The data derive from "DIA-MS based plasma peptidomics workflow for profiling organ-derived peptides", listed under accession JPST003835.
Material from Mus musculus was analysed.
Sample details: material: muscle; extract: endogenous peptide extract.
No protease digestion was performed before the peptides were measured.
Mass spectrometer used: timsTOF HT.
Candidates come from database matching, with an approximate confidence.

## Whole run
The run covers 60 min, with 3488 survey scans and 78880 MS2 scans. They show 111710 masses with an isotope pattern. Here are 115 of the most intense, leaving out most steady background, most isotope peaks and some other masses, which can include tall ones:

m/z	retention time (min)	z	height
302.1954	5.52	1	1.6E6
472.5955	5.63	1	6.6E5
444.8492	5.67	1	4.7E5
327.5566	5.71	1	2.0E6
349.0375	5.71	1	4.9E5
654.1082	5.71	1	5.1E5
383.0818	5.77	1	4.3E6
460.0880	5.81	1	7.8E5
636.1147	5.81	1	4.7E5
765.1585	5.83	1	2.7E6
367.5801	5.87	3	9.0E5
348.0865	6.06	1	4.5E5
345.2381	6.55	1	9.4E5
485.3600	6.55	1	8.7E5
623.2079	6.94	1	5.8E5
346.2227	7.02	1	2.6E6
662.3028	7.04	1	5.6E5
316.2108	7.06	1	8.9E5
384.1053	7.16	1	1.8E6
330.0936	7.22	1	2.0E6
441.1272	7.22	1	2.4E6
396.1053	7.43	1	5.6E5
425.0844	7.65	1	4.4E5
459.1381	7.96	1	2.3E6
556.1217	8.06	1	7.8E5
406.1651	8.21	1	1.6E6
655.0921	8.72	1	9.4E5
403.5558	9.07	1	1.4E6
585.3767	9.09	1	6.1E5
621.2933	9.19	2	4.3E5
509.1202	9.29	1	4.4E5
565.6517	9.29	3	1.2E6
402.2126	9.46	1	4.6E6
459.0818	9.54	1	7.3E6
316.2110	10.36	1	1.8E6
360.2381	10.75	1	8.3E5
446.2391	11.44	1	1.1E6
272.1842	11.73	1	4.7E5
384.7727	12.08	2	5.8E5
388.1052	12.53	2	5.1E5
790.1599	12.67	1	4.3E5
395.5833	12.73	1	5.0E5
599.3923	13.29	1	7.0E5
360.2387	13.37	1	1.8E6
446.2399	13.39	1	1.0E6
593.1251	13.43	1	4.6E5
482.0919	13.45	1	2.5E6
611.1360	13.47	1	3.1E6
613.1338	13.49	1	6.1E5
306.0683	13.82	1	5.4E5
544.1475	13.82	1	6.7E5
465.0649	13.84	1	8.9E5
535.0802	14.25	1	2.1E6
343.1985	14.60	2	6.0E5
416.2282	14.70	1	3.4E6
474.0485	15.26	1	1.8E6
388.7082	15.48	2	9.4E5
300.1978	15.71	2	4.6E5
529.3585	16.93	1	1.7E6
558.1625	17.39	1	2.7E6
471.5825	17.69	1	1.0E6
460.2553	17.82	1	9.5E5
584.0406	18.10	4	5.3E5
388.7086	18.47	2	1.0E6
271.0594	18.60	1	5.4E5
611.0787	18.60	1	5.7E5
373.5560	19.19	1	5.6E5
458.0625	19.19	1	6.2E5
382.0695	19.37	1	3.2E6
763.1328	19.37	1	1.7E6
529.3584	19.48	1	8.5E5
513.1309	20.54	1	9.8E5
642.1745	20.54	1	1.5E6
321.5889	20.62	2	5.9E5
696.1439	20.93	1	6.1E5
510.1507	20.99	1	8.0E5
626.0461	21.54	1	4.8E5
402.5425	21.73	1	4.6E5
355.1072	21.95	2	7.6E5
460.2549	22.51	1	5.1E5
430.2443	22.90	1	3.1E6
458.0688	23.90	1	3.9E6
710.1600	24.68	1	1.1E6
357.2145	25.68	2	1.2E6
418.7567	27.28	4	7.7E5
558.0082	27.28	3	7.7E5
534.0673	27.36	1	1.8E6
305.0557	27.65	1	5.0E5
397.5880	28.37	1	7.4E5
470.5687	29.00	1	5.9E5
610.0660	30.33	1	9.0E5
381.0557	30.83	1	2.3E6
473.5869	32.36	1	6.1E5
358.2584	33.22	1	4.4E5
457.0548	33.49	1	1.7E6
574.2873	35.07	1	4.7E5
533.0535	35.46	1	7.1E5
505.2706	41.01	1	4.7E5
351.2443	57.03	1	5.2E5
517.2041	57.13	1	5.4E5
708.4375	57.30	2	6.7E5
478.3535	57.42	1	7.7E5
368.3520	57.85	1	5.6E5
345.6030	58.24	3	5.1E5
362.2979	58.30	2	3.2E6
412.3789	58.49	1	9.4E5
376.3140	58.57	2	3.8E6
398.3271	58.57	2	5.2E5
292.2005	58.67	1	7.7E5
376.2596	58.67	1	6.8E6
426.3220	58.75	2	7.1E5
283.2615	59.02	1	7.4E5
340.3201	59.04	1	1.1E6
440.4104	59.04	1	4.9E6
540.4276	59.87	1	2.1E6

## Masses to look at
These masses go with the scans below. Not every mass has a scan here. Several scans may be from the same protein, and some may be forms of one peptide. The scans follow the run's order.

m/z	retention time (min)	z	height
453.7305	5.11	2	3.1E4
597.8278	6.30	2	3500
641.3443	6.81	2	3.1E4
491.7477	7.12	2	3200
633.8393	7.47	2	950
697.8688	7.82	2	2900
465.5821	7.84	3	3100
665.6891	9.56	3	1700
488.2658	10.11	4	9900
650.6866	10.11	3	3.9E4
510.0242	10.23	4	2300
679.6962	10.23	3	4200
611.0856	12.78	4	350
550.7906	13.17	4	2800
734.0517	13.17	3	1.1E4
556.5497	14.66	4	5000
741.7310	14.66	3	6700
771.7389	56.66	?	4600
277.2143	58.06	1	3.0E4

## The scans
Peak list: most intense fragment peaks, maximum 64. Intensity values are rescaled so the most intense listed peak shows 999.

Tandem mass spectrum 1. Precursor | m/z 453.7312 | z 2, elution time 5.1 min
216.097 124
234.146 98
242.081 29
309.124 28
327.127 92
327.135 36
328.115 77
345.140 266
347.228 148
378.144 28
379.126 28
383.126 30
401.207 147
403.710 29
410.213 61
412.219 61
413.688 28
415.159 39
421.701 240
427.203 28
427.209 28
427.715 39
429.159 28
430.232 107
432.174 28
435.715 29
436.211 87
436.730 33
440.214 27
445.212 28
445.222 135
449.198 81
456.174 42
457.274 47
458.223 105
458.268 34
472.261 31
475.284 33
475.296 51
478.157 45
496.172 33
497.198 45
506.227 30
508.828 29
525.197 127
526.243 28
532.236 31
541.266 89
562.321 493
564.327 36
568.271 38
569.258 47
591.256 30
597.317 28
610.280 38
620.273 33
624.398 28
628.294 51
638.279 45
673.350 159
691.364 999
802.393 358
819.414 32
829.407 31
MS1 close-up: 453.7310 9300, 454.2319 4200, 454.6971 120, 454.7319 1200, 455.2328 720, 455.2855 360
Peak identities: 234.146 [y2 +KS] | 347.228 [y3 +I] | 475.284 [y4 +Q] | 562.321 [y5 +S] | 691.364 [y6 +E] | 819.414 [y7 +Q] | 410.213 [y7²⁺] | 216.097 [b2 +SQ] | 345.140 [b3 +E] | 432.174 [b4 +S] | 401.207 [b7²⁺ +QIK] | 457.274 [y4-H2O] | 458.268 [y4-NH3] | 673.350 [y6-H2O] | 802.393 [y7-NH3] | 327.127 [b3-H2O] | 328.115 [b3-NH3] | 445.212 [parent-NH3²⁺] | 458.223 [int. ESQI]
Putative IDs:
#1 SQESQIKS | 0.99

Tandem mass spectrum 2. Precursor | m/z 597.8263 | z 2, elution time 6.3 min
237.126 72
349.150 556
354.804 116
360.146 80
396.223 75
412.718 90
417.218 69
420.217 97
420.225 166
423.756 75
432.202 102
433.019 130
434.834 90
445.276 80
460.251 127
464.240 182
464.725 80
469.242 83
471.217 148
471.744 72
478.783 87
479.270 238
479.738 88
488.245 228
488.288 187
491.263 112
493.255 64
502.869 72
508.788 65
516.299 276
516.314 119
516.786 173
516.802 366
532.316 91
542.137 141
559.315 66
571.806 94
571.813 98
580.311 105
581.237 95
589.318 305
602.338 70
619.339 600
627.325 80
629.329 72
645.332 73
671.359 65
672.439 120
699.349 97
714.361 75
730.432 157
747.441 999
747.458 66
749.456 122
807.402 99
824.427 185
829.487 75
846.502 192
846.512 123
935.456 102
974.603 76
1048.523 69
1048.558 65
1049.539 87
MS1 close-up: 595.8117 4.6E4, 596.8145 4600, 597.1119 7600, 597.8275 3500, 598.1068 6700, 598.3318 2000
Peak identities: 445.276 [y4] | 532.316 [y5 +S] | 619.339 [y6 +S] | 747.441 [y7 +K] | 846.502 [y8 +V] | 423.756 [y8²⁺] | 516.299 [y10²⁺ +GQ] | 349.150 [b3 +YGQ] | 807.402 [b8] | 935.456 [b9 +Q] | 1048.558 [b10 +L] | 829.487 [y8-NH3] | 478.783 [y9-H2O²⁺] | 479.270 [y9-NH3²⁺] | 645.332 [b6-H2O] | 589.318 [parent-NH3²⁺]
Putative IDs:
#1 YGQVKSSGQLK | 0.99

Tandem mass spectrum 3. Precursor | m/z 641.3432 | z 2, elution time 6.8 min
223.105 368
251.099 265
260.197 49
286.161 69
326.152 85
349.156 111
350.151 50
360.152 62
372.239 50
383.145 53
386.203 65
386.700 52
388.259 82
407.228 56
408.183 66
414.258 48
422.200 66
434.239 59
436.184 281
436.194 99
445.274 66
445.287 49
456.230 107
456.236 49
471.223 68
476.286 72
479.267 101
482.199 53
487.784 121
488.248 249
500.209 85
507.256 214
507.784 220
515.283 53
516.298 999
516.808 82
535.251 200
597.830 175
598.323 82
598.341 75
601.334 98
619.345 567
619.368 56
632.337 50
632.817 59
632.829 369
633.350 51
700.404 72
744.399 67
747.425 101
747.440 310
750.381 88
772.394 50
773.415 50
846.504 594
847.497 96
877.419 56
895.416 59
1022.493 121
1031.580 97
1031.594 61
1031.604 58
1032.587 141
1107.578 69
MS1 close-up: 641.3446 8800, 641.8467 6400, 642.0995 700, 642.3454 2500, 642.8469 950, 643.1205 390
Relative to scan 2, the neutral mass is about 87.03 Da heavier. Shared peaks include scan 2's y4, y6, y7, y8 and y10²⁺. Shifted by that mass: that scan's b3 to 436.184 (b4 here), b9 to 1022.493 (b10 here).
Peak identities: 260.197 [y2 +LK] | 388.259 [y3 +Q] | 445.274 [y4 +G] | 619.345 [y6 +SS] | 747.440 [y7 +K] | 846.504 [y8 +V] | 487.784 [y9²⁺ +Q] | 1031.580 [y10 +G] | 516.298 [y10²⁺] | 597.830 [y11²⁺ +Y] | 251.099 [b2 +SY] | 436.184 [b4 +GQ] | 535.251 [b5 +V] | 750.381 [b7 +KS] | 1022.493 [b10 +SGQ] | 515.283 [y5-NH3] | 601.334 [y6-H2O] | 479.267 [y9-NH3²⁺] | 507.784 [y10-NH3²⁺] | 877.419 [b9-NH3] | 223.105 [a2] | 507.256 [a5] | 632.337 [parent-H2O²⁺] | 632.829 [parent-NH3²⁺] | 360.152 [int. SSGQ] | 386.203 [int. SGQL]
Putative IDs:
#1 SYGQVKSSGQLK | 0.99

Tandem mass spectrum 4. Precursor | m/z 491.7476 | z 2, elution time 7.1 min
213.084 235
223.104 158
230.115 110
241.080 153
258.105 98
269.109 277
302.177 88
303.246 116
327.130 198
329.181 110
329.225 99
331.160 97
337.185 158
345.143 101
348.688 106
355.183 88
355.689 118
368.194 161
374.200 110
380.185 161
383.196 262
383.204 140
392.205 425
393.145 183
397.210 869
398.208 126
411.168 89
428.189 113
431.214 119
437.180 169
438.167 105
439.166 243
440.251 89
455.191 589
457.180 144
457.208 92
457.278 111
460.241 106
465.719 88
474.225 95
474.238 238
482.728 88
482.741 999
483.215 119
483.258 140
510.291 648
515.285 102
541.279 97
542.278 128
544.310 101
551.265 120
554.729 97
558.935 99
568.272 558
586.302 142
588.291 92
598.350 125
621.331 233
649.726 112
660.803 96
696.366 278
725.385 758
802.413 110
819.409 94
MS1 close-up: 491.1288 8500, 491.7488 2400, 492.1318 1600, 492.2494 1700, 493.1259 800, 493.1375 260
Peak identities: 269.109 [y2 +SY] | 397.210 [y3 +K] | 510.291 [y4 +I] | 725.385 [y6 +SQ] | 258.105 [b2 +QE] | 345.143 [b3 +S] | 380.185 [y3-NH3] | 621.331 [y5-NH3] | 241.080 [b2-NH3] | 327.130 [b3-H2O] | 455.191 [b4-H2O] | 568.272 [b5-H2O] | 696.366 [b6-H2O] | 348.688 [b6-H2O²⁺] | 392.205 [b7-H2O²⁺] | 230.115 [a2] | 482.741 [parent-H2O²⁺] | 329.181 [int. SQI] | 457.278 [int. SQIK]
Putative IDs:
#1 QESQIKSY | 0.99

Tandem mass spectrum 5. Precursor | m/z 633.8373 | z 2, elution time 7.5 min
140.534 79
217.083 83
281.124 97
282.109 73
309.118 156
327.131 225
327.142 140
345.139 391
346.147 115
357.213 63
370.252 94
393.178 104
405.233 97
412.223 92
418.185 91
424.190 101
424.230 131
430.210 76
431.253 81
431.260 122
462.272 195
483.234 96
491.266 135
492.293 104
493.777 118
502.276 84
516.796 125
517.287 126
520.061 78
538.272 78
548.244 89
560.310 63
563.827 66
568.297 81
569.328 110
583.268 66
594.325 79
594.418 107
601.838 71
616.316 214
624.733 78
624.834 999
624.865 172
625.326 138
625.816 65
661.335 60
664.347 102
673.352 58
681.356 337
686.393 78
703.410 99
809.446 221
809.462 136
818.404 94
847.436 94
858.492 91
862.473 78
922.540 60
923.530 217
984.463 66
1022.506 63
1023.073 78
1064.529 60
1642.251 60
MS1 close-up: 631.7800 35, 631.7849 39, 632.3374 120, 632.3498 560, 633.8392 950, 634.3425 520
Peak identities: 431.260 [y4] | 594.325 [y5 +Y] | 681.356 [y6 +S] | 809.446 [y7 +K] | 405.233 [y7²⁺] | 922.540 [y8 +I] | 569.328 [y10²⁺ +SQ] | 217.083 [b2 +ES] | 345.139 [b3 +Q] | 673.352 [b6 +IKS] | 357.213 [y3-NH3] | 516.796 [y9-H2O²⁺] | 517.287 [y9-NH3²⁺] | 560.310 [y10-H2O²⁺] | 327.131 [b3-H2O] | 818.404 [b7-H2O] | 624.834 [parent-H2O²⁺] | 625.326 [parent-NH3²⁺]
Putative IDs:
#1 ESQIKSYGQVK | 0.99

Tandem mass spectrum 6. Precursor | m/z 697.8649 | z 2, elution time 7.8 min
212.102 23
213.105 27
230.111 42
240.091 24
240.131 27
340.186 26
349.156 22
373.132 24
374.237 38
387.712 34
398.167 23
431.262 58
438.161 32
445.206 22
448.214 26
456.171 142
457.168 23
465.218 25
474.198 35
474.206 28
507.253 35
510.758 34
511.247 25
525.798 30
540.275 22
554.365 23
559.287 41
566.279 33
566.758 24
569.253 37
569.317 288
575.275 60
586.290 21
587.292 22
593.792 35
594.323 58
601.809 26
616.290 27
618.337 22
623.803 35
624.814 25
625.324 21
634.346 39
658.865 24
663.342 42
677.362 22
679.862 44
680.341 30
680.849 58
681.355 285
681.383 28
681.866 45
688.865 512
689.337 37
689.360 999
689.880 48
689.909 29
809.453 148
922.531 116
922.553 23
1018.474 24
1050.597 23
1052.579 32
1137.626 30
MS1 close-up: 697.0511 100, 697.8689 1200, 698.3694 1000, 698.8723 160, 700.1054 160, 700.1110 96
Against scan 5, this peptide measures about 128.06 Da heavier. Recurring here: scan 5's y4, y5, y6, y7, y8 and y10²⁺.
Peak identities: 374.237 [y3 +QVK] | 431.262 [y4 +G] | 594.323 [y5 +Y] | 681.355 [y6 +S] | 809.453 [y7 +K] | 922.531 [y8 +I] | 1050.597 [y9 +Q] | 525.798 [y9²⁺] | 1137.626 [y10 +S] | 569.317 [y10²⁺] | 586.290 [b5] | 511.247 [b9²⁺] | 575.275 [b10²⁺ +Q] | 624.814 [b11²⁺ +V] | 663.342 [y6-H2O] | 625.324 [y11-NH3²⁺] | 456.171 [b4-NH3] | 569.253 [b5-NH3] | 566.279 [b10-H2O²⁺] | 566.758 [b10-NH3²⁺] | 616.290 [b11-NH3²⁺] | 230.111 [a2] | 688.865 [parent-H2O²⁺] | 689.360 [parent-NH3²⁺]
Putative IDs:
#1 QESQIKSYGQVK | 0.99

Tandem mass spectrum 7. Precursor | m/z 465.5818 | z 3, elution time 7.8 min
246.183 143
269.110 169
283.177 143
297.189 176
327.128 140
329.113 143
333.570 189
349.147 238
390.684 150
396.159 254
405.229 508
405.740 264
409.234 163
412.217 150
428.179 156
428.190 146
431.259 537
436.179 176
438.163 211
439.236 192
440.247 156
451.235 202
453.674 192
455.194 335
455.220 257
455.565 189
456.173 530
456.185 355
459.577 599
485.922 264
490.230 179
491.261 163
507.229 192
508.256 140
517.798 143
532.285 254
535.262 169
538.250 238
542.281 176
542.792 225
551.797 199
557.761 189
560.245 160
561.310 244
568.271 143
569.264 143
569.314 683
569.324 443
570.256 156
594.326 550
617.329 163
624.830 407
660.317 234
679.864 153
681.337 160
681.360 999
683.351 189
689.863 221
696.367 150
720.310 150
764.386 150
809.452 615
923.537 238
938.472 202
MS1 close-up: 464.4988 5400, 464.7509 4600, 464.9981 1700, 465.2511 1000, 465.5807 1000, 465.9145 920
The same neutral mass as scan 6, at another charge and at about the same time. Recurring here: that scan's y4, y5, y6, y7 and y10²⁺.
Peak identities: 246.183 [y2 +VK] | 431.259 [y4 +GQ] | 594.326 [y5 +Y] | 681.360 [y6 +S] | 809.452 [y7 +K] | 405.229 [y7²⁺] | 569.314 [y10²⁺ +SQI] | 624.830 [y11-H2O²⁺] | 327.128 [b3-H2O] | 455.194 [b4-H2O] | 456.173 [b4-NH3] | 568.271 [b5-H2O] | 569.264 [b5-NH3] | 696.367 [b6-H2O] | 459.577 [parent-H2O³⁺] | 436.179 [int. SYGQ]
Putative IDs:
#1 QESQIKSYGQVK | 0.99

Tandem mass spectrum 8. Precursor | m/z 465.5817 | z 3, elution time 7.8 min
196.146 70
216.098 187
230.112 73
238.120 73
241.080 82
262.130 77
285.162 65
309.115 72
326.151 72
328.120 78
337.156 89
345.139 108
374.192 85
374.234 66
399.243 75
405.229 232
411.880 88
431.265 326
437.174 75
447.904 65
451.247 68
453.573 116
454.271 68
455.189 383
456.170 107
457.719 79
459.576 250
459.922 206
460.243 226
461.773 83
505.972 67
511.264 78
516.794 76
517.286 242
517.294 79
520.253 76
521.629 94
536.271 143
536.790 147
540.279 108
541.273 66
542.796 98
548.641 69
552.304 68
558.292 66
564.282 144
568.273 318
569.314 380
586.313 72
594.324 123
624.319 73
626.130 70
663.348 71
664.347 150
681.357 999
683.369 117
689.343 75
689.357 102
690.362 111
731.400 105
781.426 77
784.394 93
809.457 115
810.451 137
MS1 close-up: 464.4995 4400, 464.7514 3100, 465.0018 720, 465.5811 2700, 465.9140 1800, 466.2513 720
The same precursor as scan 7 and at about the same time. Shared peaks include scan 7's y4, y5, y6, y7, y7²⁺ and y10²⁺.
Peak identities: 374.234 [y3 +QVK] | 431.265 [y4 +G] | 594.324 [y5 +Y] | 681.357 [y6 +S] | 809.457 [y7 +K] | 405.229 [y7²⁺] | 461.773 [y8²⁺ +I] | 569.314 [y10²⁺ +SQ] | 345.139 [b3 +QES] | 663.348 [y6-H2O] | 516.794 [y9-H2O²⁺] | 517.286 [y9-NH3²⁺] | 241.080 [b2-NH3] | 328.120 [b3-NH3] | 455.189 [b4-H2O] | 456.170 [b4-NH3] | 568.273 [b5-H2O] | 784.394 [b7-NH3] | 230.112 [a2] | 459.576 [parent-H2O³⁺] | 216.098 [int. SQ] | 517.294 [y9-H2O²⁺ iso1]
Putative IDs:
#1 QESQIKSYGQVK | 0.99

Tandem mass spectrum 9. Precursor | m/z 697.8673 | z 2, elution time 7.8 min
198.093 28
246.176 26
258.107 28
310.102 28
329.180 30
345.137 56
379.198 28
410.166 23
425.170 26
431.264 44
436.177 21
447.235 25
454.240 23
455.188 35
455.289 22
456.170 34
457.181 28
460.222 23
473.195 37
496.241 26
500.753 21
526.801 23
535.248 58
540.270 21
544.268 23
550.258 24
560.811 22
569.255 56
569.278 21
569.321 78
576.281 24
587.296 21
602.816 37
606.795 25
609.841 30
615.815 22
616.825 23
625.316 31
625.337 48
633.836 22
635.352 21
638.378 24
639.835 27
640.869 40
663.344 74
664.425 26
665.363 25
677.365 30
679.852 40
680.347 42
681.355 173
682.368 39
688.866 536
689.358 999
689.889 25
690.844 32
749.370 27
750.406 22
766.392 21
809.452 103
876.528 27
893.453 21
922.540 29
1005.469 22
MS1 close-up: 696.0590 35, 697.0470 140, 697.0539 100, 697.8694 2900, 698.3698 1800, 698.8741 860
The same neutral mass as scan 8, in a different charge state and at about the same time. The peaks in common include that scan's b3, y4, y6, y7 and y10²⁺.
Peak identities: 431.264 [y4] | 681.355 [y6 +SY] | 809.452 [y7 +K] | 922.540 [y8 +I] | 569.321 [y10²⁺ +SQ] | 633.836 [y11²⁺ +E] | 258.107 [b2 +QE] | 345.137 [b3 +S] | 473.195 [b4 +Q] | 663.344 [y6-H2O] | 560.811 [y10-NH3²⁺] | 625.316 [y11-NH3²⁺] | 455.188 [b4-H2O] | 456.170 [b4-NH3] | 569.255 [b5-NH3] | 615.815 [b11-H2O²⁺] | 688.866 [parent-H2O²⁺] | 689.358 [parent-NH3²⁺] | 329.180 [int. SQI] | 379.198 [int. KSY]
Putative IDs:
#1 QESQIKSYGQVK | 0.99

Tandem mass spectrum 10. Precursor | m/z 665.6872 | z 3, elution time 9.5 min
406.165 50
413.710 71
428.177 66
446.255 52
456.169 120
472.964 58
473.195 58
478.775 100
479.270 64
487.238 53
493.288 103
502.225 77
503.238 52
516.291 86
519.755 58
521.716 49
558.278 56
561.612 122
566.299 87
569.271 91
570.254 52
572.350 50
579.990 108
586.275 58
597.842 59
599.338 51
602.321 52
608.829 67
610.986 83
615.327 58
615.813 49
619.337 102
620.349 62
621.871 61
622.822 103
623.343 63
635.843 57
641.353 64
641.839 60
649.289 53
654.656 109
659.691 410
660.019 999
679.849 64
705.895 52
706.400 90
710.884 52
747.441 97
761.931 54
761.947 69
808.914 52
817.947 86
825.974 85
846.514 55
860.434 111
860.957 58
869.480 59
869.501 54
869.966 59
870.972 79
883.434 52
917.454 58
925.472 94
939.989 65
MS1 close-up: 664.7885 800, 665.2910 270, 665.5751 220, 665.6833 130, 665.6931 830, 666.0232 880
Relative to scan 3, the neutral mass is about 713.37 Da heavier. Recurring here: that scan's y6, y7, y8 and y10²⁺.
Peak identities: 619.337 [y6] | 747.441 [y7 +K] | 846.514 [y8 +V] | 516.291 [y10²⁺ +GQ] | 641.353 [y12²⁺ +SY] | 761.931 [y14²⁺ +IK] | 825.974 [y15²⁺ +Q] | 869.480 [y16²⁺ +S] | 579.990 [y16³⁺] | 473.195 [b4] | 586.275 [b5 +I] | 602.321 [y6-NH3] | 478.775 [y9-H2O²⁺] | 479.270 [y9-NH3²⁺] | 860.957 [y16-NH3²⁺] | 925.472 [y17-NH3²⁺] | 456.169 [b4-NH3] | 615.813 [b11-H2O²⁺] | 679.849 [b12-H2O²⁺] | 659.691 [parent-H2O³⁺] | 660.019 [parent-NH3³⁺]
Putative IDs:
#1 QESQIKSYGQVKSSGQLK | 0.99

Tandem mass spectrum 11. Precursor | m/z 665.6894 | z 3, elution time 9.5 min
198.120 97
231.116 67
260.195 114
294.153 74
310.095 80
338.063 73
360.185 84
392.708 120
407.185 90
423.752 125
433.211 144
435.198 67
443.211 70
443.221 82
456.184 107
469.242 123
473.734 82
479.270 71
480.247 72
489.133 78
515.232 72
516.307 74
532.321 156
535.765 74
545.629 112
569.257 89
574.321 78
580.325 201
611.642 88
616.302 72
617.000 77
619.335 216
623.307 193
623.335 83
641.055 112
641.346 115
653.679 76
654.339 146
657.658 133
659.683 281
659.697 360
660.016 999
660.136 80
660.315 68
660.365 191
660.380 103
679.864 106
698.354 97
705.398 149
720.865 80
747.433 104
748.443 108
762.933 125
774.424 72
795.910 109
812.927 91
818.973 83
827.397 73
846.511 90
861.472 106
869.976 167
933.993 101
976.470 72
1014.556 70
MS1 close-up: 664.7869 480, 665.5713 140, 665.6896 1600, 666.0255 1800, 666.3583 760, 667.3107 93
The same precursor as scan 10 and at about the same time. Recurring here: that scan's y6, y7, y8 and y12²⁺.
Peak identities: 260.195 [y2 +LK] | 619.335 [y6] | 747.433 [y7 +K] | 846.511 [y8 +V] | 423.752 [y8²⁺] | 641.346 [y12²⁺] | 705.398 [y13²⁺ +K] | 933.993 [y17²⁺] | 479.270 [y9-NH3²⁺] | 1014.556 [y10-NH3] | 569.257 [b5-NH3] | 473.734 [b8-H2O²⁺] | 616.302 [b11-NH3²⁺] | 679.864 [b12-H2O²⁺] | 659.683 [parent-H2O³⁺] | 660.016 [parent-NH3³⁺] | 360.185 [int. KSSG]
Putative IDs:
#1 QESQIKSYGQVKSSGQLK | 0.90

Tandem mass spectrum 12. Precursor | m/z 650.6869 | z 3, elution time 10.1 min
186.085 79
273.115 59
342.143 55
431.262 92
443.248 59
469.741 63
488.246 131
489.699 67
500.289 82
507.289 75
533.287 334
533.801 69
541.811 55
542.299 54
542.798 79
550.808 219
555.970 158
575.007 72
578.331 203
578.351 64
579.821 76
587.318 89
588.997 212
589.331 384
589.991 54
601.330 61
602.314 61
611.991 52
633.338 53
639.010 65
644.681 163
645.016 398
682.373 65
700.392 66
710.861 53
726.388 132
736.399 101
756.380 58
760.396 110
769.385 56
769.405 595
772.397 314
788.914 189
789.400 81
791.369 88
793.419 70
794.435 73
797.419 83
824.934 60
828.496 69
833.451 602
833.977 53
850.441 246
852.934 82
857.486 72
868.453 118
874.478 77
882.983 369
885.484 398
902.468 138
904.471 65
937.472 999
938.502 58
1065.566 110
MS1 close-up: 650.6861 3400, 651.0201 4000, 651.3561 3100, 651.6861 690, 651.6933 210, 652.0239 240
Peak identities: 431.262 [y4] | 578.331 [y5 +F] | 736.399 [y7 +SA] | 793.419 [y8 +G] | 850.441 [y9 +G] | 937.472 [y10 +S] | 1065.566 [y11 +K] | 533.287 [y11²⁺] | 682.373 [y14²⁺ +GQL] | 769.405 [y16²⁺ +SS] | 833.451 [y17²⁺ +K] | 555.970 [y17³⁺] | 882.983 [y18²⁺ +V] | 186.085 [b2 +GQ] | 500.289 [b5 +VKS] | 587.318 [b6 +S] | 772.397 [b8 +GQ] | 885.484 [b9 +L] | 443.248 [b9²⁺] | 507.289 [b10²⁺ +K] | 550.808 [b11²⁺ +S] | 760.396 [b16²⁺] | 788.914 [b17²⁺ +G] | 852.934 [b18²⁺ +Q] | 902.468 [b19²⁺ +V] | 824.934 [y17-NH3²⁺] | 874.478 [y18-NH3²⁺] | 938.502 [y19-NH3²⁺] | 868.453 [b9-NH3] | 541.811 [b11-H2O²⁺] | 542.299 [b11-NH3²⁺] | 857.486 [a9] | 644.681 [parent-H2O³⁺] | 645.016 [parent-NH3³⁺]
Putative IDs:
#1 GQVKSSGQLKSGGSAFGQVK | 0.99

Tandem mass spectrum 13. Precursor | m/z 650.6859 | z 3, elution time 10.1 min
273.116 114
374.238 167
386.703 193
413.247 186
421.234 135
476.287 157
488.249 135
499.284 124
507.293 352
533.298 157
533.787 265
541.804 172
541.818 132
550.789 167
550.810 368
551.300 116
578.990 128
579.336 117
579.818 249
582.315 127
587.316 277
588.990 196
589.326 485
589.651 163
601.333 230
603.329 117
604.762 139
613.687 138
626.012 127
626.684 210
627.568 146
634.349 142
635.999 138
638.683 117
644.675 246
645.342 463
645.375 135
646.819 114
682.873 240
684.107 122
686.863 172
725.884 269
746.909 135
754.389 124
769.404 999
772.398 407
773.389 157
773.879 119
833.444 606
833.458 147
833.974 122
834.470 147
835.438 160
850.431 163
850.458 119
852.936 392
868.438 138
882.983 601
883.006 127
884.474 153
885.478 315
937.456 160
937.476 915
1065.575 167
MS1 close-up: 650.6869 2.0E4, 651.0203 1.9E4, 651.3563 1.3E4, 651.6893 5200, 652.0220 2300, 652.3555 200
Same precursor as scan 12 and at about the same time. The peaks in common include that scan's b18²⁺, y9, y10, y11, y11²⁺, y16²⁺, y17²⁺ and y18²⁺.
Peak identities: 374.238 [y3 +QVK] | 850.431 [y9] | 937.476 [y10 +S] | 1065.575 [y11 +K] | 533.298 [y11²⁺] | 725.884 [y15²⁺] | 769.404 [y16²⁺ +S] | 833.444 [y17²⁺ +K] | 882.983 [y18²⁺ +V] | 588.990 [y18³⁺] | 413.247 [b4] | 587.316 [b6 +SS] | 772.398 [b8 +GQ] | 386.703 [b8²⁺] | 885.478 [b9 +L] | 507.293 [b10²⁺ +K] | 550.810 [b11²⁺ +S] | 686.863 [b15²⁺] | 852.936 [b18²⁺ +FGQ] | 645.342 [y13-NH3²⁺] | 754.389 [b8-H2O] | 868.438 [b9-NH3] | 541.804 [b11-H2O²⁺] | 644.675 [parent-H2O³⁺]
Putative IDs:
#1 GQVKSSGQLKSGGSAFGQVK | 0.99

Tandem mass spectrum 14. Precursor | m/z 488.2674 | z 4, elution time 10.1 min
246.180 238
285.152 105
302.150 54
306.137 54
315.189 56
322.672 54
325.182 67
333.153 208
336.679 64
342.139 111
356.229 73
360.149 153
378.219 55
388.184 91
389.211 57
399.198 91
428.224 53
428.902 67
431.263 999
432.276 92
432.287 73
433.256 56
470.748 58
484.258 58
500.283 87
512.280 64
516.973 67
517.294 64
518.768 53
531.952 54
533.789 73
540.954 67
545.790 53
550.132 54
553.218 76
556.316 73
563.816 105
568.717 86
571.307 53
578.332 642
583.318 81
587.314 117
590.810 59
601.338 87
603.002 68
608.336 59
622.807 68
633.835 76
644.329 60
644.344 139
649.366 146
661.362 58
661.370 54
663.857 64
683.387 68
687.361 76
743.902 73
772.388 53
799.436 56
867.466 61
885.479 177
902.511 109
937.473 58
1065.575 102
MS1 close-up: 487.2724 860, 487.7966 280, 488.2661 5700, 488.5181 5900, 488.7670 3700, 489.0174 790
The same neutral mass as scan 12, in a different charge state and at about the same time. Recurring here: that scan's b5, b6, b8, b9, y4, y5, y10 and y11.
Peak identities: 246.180 [y2 +VK] | 431.263 [y4 +GQ] | 578.332 [y5 +F] | 649.366 [y6 +A] | 325.182 [y6²⁺] | 937.473 [y10] | 1065.575 [y11 +K] | 484.258 [y15³⁺] | 285.152 [b3 +GQV] | 500.283 [b5 +KS] | 587.314 [b6 +S] | 644.329 [b7 +G] | 322.672 [b7²⁺] | 772.388 [b8 +Q] | 885.479 [b9 +L] | 356.229 [y3-H2O] | 867.466 [b9-H2O] | 333.153 [int. FGQ] | 360.149 [int. SSGQ]
Putative IDs:
#1 GQVKSSGQLKSGGSAFGQVK | 0.99

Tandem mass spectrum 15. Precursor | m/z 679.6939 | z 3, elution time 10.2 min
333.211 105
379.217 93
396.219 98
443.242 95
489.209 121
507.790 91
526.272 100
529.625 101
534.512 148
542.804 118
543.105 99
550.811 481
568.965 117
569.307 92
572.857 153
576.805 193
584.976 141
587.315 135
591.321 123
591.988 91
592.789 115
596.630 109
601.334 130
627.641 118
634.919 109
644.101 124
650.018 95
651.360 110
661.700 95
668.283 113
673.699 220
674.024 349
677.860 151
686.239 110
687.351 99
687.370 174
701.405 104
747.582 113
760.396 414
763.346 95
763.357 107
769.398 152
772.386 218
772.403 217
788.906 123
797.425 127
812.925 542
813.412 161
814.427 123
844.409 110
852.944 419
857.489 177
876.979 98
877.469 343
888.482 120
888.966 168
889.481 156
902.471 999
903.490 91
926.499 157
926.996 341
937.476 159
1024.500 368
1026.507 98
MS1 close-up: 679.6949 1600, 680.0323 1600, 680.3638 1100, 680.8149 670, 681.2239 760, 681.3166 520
Compared with scan 14, the neutral mass is about 87.02 Da heavier. Shared peaks include scan 14's b6 and b8. Moved by the same mass: that scan's y10 to 1024.500 (y11 here).
Peak identities: 333.211 [y3 +VKS] | 937.476 [y10] | 1024.500 [y11 +S] | 576.805 [y12²⁺ +K] | 769.398 [y16²⁺] | 812.925 [y17²⁺ +S] | 876.979 [y18²⁺ +K] | 584.976 [y18³⁺] | 926.499 [y19²⁺ +V] | 587.315 [b6] | 772.403 [b8 +GQ] | 443.242 [b9²⁺ +L] | 550.811 [b11²⁺ +KS] | 760.396 [b16²⁺] | 788.906 [b17²⁺ +G] | 852.944 [b18²⁺ +Q] | 902.471 [b19²⁺ +V] | 396.219 [b4-NH3] | 569.307 [b6-H2O] | 677.860 [b15-H2O²⁺] | 844.409 [b18-NH3²⁺] | 673.699 [parent-H2O³⁺] | 674.024 [parent-NH3³⁺] | 926.996 [y19²⁺ iso1]
Putative IDs:
#1 GQVKSSGQLKSGGSAFGQVKS | 0.99

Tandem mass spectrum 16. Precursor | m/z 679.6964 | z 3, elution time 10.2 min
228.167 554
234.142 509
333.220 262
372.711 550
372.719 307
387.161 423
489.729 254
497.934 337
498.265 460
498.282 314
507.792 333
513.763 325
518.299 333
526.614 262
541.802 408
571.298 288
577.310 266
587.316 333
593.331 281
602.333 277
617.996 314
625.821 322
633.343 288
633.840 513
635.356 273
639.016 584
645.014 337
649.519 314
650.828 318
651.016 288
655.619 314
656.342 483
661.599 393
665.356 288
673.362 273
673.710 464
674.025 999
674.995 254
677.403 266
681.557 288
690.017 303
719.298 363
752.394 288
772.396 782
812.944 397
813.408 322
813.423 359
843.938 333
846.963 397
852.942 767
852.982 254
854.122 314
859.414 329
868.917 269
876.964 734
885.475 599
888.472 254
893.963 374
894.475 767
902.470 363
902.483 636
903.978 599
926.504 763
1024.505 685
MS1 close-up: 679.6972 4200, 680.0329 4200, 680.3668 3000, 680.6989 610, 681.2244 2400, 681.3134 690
The same precursor as scan 15 and at about the same time. The peaks in common include that scan's b6, b8, b18²⁺, b19²⁺, y3, y11, y18²⁺ and y19²⁺.
Peak identities: 234.142 [y2 +KS] | 333.220 [y3 +V] | 518.299 [y5 +GQ] | 665.356 [y6 +F] | 1024.505 [y11] | 633.343 [y13²⁺ +LK] | 876.964 [y18²⁺] | 926.504 [y19²⁺ +V] | 587.316 [b6] | 772.396 [b8 +GQ] | 885.475 [b9 +L] | 852.942 [b18²⁺] | 902.470 [b19²⁺ +V] | 498.282 [b10-H2O²⁺] | 541.802 [b11-H2O²⁺] | 843.938 [b18-H2O²⁺] | 893.963 [b19-NH3²⁺] | 674.025 [parent-NH3³⁺]
Putative IDs:
#1 GQVKSSGQLKSGGSAFGQVKS | 0.99

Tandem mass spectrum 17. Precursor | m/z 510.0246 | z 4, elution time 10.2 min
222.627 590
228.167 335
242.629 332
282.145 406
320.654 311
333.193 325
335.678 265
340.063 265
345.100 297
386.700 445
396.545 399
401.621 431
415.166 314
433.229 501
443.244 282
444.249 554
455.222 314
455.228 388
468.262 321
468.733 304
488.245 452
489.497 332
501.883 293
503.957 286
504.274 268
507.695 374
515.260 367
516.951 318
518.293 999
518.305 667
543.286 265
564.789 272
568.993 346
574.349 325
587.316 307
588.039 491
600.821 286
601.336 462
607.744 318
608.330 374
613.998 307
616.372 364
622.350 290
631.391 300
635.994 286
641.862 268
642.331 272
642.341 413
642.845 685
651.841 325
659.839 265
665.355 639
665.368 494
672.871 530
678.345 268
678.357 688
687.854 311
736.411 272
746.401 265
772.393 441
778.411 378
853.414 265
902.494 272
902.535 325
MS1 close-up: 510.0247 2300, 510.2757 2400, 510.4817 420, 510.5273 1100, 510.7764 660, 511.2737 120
The same neutral mass as scan 16, in a different charge state and at about the same time. Recurring here: that scan's b6, b8, y5 and y6.
Peak identities: 518.293 [y5] | 665.368 [y6 +F] | 736.411 [y7 +A] | 587.316 [b6] | 772.393 [b8 +GQ] | 386.700 [b8²⁺] | 443.244 [b9²⁺ +L] | 444.249 [y4-NH3] | 222.627 [y4-NH3²⁺] | 642.341 [b14-H2O²⁺] | 678.345 [b15-NH3²⁺]
Putative IDs:
#1 GQVKSSGQLKSGGSAFGQVKS | 0.90

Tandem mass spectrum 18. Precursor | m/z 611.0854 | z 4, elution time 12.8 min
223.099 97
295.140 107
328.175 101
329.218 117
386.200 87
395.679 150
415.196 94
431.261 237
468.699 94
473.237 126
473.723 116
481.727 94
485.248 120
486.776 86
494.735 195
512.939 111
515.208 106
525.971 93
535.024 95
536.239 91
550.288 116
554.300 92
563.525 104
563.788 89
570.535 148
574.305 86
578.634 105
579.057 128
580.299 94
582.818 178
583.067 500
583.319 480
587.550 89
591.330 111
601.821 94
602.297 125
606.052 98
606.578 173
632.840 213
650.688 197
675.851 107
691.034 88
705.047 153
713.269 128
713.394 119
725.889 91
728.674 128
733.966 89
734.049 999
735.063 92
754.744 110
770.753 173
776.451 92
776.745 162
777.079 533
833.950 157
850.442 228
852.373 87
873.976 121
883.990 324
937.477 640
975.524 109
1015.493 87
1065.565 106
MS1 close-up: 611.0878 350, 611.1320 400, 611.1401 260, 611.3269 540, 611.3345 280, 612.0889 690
Relative to scan 14, this peptide measures about 491.27 Da heavier. Recurring here: scan 14's y4, y10 and y11.
Peak identities: 431.261 [y4] | 850.442 [y9] | 937.477 [y10 +S] | 1065.565 [y11 +K] | 725.889 [y15²⁺] | 975.524 [y20²⁺] | 650.688 [y20³⁺] | 705.047 [y21³⁺ +Y] | 734.049 [y22³⁺ +S] | 776.745 [y23³⁺ +K] | 582.818 [y23⁴⁺] | 329.218 [b3 +IKS] | 873.976 [y18-H2O²⁺] | 606.578 [parent-H2O⁴⁺] | 386.200 [int. SGQL]
Putative IDs:
#1 IKSYGQVKSSGQLKSGGSAFGQVK | 0.90

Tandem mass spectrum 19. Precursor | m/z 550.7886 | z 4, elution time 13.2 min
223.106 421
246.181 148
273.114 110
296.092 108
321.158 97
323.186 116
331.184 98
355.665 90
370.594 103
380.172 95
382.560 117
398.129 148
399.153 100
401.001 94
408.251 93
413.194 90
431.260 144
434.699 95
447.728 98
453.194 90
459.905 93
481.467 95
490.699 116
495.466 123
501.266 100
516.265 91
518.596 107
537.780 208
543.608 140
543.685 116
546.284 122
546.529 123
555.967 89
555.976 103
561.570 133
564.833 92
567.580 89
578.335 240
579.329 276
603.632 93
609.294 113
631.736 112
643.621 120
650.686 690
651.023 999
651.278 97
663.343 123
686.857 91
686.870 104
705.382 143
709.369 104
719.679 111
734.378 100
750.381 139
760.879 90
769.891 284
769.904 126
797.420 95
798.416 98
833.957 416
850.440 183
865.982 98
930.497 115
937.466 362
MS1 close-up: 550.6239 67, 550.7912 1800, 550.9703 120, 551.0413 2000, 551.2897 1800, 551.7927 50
Compared with scan 18, this peptide measures about 241.19 Da lighter. The peaks in common include that scan's y4, y9, y10 and y20³⁺.
Peak identities: 246.181 [y2 +VK] | 431.260 [y4 +GQ] | 578.335 [y5 +F] | 850.440 [y9] | 937.466 [y10 +S] | 555.967 [y17³⁺] | 650.686 [y20³⁺ +GQV] | 663.343 [b6] | 750.381 [b7 +S] | 447.728 [b9²⁺ +SG] | 760.879 [y16-NH3²⁺] | 223.106 [a2] | 546.284 [parent-H2O⁴⁺] | 546.529 [parent-NH3⁴⁺] | 651.023 [y20³⁺ iso1]
Putative IDs:
#1 SYGQVKSSGQLKSGGSAFGQVK | 0.90

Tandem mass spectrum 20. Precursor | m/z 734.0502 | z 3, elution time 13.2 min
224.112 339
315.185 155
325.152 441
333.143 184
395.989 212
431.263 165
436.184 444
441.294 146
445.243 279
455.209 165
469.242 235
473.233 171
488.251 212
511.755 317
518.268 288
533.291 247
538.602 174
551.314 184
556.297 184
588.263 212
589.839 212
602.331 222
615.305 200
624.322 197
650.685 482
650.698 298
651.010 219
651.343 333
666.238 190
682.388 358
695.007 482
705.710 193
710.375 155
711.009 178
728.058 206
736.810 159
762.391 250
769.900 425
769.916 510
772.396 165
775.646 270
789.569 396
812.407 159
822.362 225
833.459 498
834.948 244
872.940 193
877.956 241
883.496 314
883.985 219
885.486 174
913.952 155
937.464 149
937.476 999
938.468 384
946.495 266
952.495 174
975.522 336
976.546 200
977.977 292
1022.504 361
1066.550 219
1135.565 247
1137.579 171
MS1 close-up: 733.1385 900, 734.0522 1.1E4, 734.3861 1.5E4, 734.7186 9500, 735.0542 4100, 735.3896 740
Same neutral mass as scan 19, at another charge and at about the same time. Shared peaks include that scan's y4, y10 and y20³⁺.
Peak identities: 431.263 [y4] | 937.476 [y10] | 469.242 [y10²⁺] | 533.291 [y11²⁺ +K] | 589.839 [y12²⁺ +L] | 833.459 [y17²⁺] | 975.522 [y20²⁺ +GQV] | 650.685 [y20³⁺] | 436.184 [b4] | 1022.504 [b10] | 511.755 [b10²⁺] | 1135.565 [b11 +L] | 913.952 [b19²⁺] | 977.977 [b20²⁺ +Q] | 728.058 [parent-H2O³⁺]
Putative IDs:
#1 SYGQVKSSGQLKSGGSAFGQVK | 0.90

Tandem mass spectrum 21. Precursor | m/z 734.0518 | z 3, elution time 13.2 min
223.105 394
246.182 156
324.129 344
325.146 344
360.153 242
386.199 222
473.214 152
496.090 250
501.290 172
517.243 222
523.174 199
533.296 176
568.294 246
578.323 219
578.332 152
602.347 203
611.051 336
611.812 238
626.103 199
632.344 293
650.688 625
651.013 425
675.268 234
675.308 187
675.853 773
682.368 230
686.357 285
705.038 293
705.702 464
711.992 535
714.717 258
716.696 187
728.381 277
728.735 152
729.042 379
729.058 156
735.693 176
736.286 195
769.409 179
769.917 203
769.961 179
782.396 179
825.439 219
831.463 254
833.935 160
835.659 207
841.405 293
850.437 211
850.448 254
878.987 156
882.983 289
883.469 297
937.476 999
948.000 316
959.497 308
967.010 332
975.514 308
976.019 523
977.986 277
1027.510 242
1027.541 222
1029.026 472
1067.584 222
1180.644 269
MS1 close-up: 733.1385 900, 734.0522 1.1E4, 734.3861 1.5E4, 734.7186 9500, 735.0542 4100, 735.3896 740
The same precursor as scan 20 and at about the same time. Recurring here: that scan's b20²⁺, y10, y11²⁺, y20²⁺ and y20³⁺.
Peak identities: 246.182 [y2 +VK] | 578.332 [y5 +FGQ] | 850.437 [y9] | 937.476 [y10 +S] | 533.296 [y11²⁺ +K] | 682.368 [y14²⁺ +GQL] | 769.409 [y16²⁺ +SS] | 882.983 [y18²⁺ +VK] | 975.514 [y20²⁺ +GQ] | 650.688 [y20³⁺] | 705.038 [y21³⁺ +Y] | 568.294 [b11²⁺] | 632.344 [b12²⁺ +K] | 675.853 [b13²⁺ +S] | 977.986 [b20²⁺] | 1027.510 [b21²⁺ +V] | 967.010 [y20-NH3²⁺] | 517.243 [b5-H2O] | 223.105 [a2] | 728.381 [parent-NH3³⁺] | 360.153 [int. SSGQ] | 769.917 [y16²⁺ iso1] | 976.019 [y20²⁺ iso1]
Putative IDs:
#1 SYGQVKSSGQLKSGGSAFGQVK | 0.90

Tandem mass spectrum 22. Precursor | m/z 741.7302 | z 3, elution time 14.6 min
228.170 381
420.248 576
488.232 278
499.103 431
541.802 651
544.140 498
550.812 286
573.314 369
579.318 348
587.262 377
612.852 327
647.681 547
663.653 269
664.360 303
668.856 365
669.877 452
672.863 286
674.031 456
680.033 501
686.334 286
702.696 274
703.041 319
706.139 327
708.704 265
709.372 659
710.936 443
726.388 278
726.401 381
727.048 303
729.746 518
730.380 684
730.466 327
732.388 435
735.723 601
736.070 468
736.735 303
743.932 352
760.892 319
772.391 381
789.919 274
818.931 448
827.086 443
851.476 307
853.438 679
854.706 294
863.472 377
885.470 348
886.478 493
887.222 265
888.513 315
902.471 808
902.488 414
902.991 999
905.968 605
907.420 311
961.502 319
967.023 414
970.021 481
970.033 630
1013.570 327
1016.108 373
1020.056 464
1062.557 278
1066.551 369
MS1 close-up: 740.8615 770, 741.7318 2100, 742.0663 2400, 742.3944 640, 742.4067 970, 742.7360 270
Relative to scan 16, the neutral mass is about 186.10 Da heavier. Recurring here: scan 16's b8, b9 and b19²⁺. Shifted by that mass, divided by the ion's charge: scan 16's y2 to 420.248 (y4 here), y6 to 851.476 (y8 here), y13²⁺ to 726.401 (y15²⁺ here), y18²⁺ to 970.021 (y20²⁺ here).
Peak identities: 420.248 [y4] | 851.476 [y8] | 1066.551 [y11 +GSA] | 726.401 [y15²⁺] | 818.931 [y17²⁺ +GQ] | 905.968 [y19²⁺ +SS] | 970.021 [y20²⁺ +K] | 680.033 [y21³⁺ +V] | 772.391 [b8] | 885.470 [b9 +L] | 1013.570 [b10 +K] | 550.812 [b11²⁺ +S] | 579.318 [b12²⁺ +G] | 902.471 [b19²⁺] | 853.438 [y18-H2O²⁺] | 961.502 [y20-NH3²⁺] | 541.802 [b11-H2O²⁺] | 735.723 [parent-H2O³⁺]
Putative IDs:
#1 GQVKSSGQLKSGGSAFGQVKSSV | 0.90

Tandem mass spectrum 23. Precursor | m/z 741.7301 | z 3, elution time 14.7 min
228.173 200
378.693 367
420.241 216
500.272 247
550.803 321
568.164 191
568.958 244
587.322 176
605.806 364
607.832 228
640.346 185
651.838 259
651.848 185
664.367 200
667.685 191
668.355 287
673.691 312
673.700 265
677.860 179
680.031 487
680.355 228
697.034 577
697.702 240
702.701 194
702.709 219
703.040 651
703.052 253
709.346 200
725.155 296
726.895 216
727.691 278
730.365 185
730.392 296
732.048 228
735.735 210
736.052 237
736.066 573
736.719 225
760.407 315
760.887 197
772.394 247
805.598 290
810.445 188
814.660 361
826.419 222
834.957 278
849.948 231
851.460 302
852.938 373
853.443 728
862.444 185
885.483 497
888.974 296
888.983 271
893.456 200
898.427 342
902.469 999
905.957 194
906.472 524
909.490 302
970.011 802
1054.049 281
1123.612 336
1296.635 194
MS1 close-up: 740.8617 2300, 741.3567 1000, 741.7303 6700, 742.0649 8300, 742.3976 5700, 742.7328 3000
The same precursor as scan 22 and at about the same time. Shared peaks include that scan's b9, b11²⁺, b19²⁺, y4, y8, y19²⁺, y20²⁺ and y21³⁺.
Peak identities: 420.241 [y4] | 851.460 [y8] | 605.806 [y13²⁺] | 862.444 [y18²⁺] | 905.957 [y19²⁺ +S] | 970.011 [y20²⁺ +K] | 680.031 [y21³⁺ +V] | 587.322 [b6] | 772.394 [b8 +GQ] | 885.483 [b9 +L] | 550.803 [b11²⁺ +KS] | 607.832 [b13²⁺ +GG] | 760.407 [b16²⁺ +SAF] | 852.938 [b18²⁺ +GQ] | 902.469 [b19²⁺ +V] | 853.443 [y18-H2O²⁺] | 677.860 [b15-H2O²⁺] | 893.456 [b19-H2O²⁺] | 735.735 [parent-H2O³⁺] | 736.052 [parent-NH3³⁺]
Putative IDs:
#1 GQVKSSGQLKSGGSAFGQVKSSV | 0.99

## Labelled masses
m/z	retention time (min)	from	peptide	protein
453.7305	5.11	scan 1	SQESQIKS	Semg1
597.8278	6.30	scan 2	YGQVKSSGQLK	Semg1
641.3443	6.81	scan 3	SYGQVKSSGQLK	Semg1
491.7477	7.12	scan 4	QESQIKSY	Semg1
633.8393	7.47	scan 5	ESQIKSYGQVK	Semg1
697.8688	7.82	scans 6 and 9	QESQIKSYGQVK	Semg1
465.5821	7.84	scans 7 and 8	QESQIKSYGQVK	Semg1
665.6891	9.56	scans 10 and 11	QESQIKSYGQVKSSGQLK	Semg1
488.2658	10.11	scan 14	GQVKSSGQLKSGGSAFGQVK	Semg1
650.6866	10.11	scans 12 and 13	GQVKSSGQLKSGGSAFGQVK	Semg1
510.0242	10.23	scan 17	GQVKSSGQLKSGGSAFGQVKS	Semg1
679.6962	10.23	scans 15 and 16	GQVKSSGQLKSGGSAFGQVKS	Semg1
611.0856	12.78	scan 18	IKSYGQVKSSGQLKSGGSAFGQVK	Semg1
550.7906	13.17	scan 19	SYGQVKSSGQLKSGGSAFGQVK	Semg1
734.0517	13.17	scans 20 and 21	SYGQVKSSGQLKSGGSAFGQVK	Semg1
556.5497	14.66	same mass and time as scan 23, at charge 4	GQVKSSGQLKSGGSAFGQVKSSV	Semg1
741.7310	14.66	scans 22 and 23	GQVKSSGQLKSGGSAFGQVKSSV	Semg1
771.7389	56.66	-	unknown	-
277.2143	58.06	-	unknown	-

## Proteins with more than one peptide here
- Scans 1, 2, 3, 4, 5, 6, 7, 8, 9, 10, 11, 12, 13, 14, 15, 16, 17, 18, 19, 20, 21, 22 and 23: 12 peptides of Svs2 protein (Semg1, Q3B802). These scans cover residues 107-138 of its 409 residues.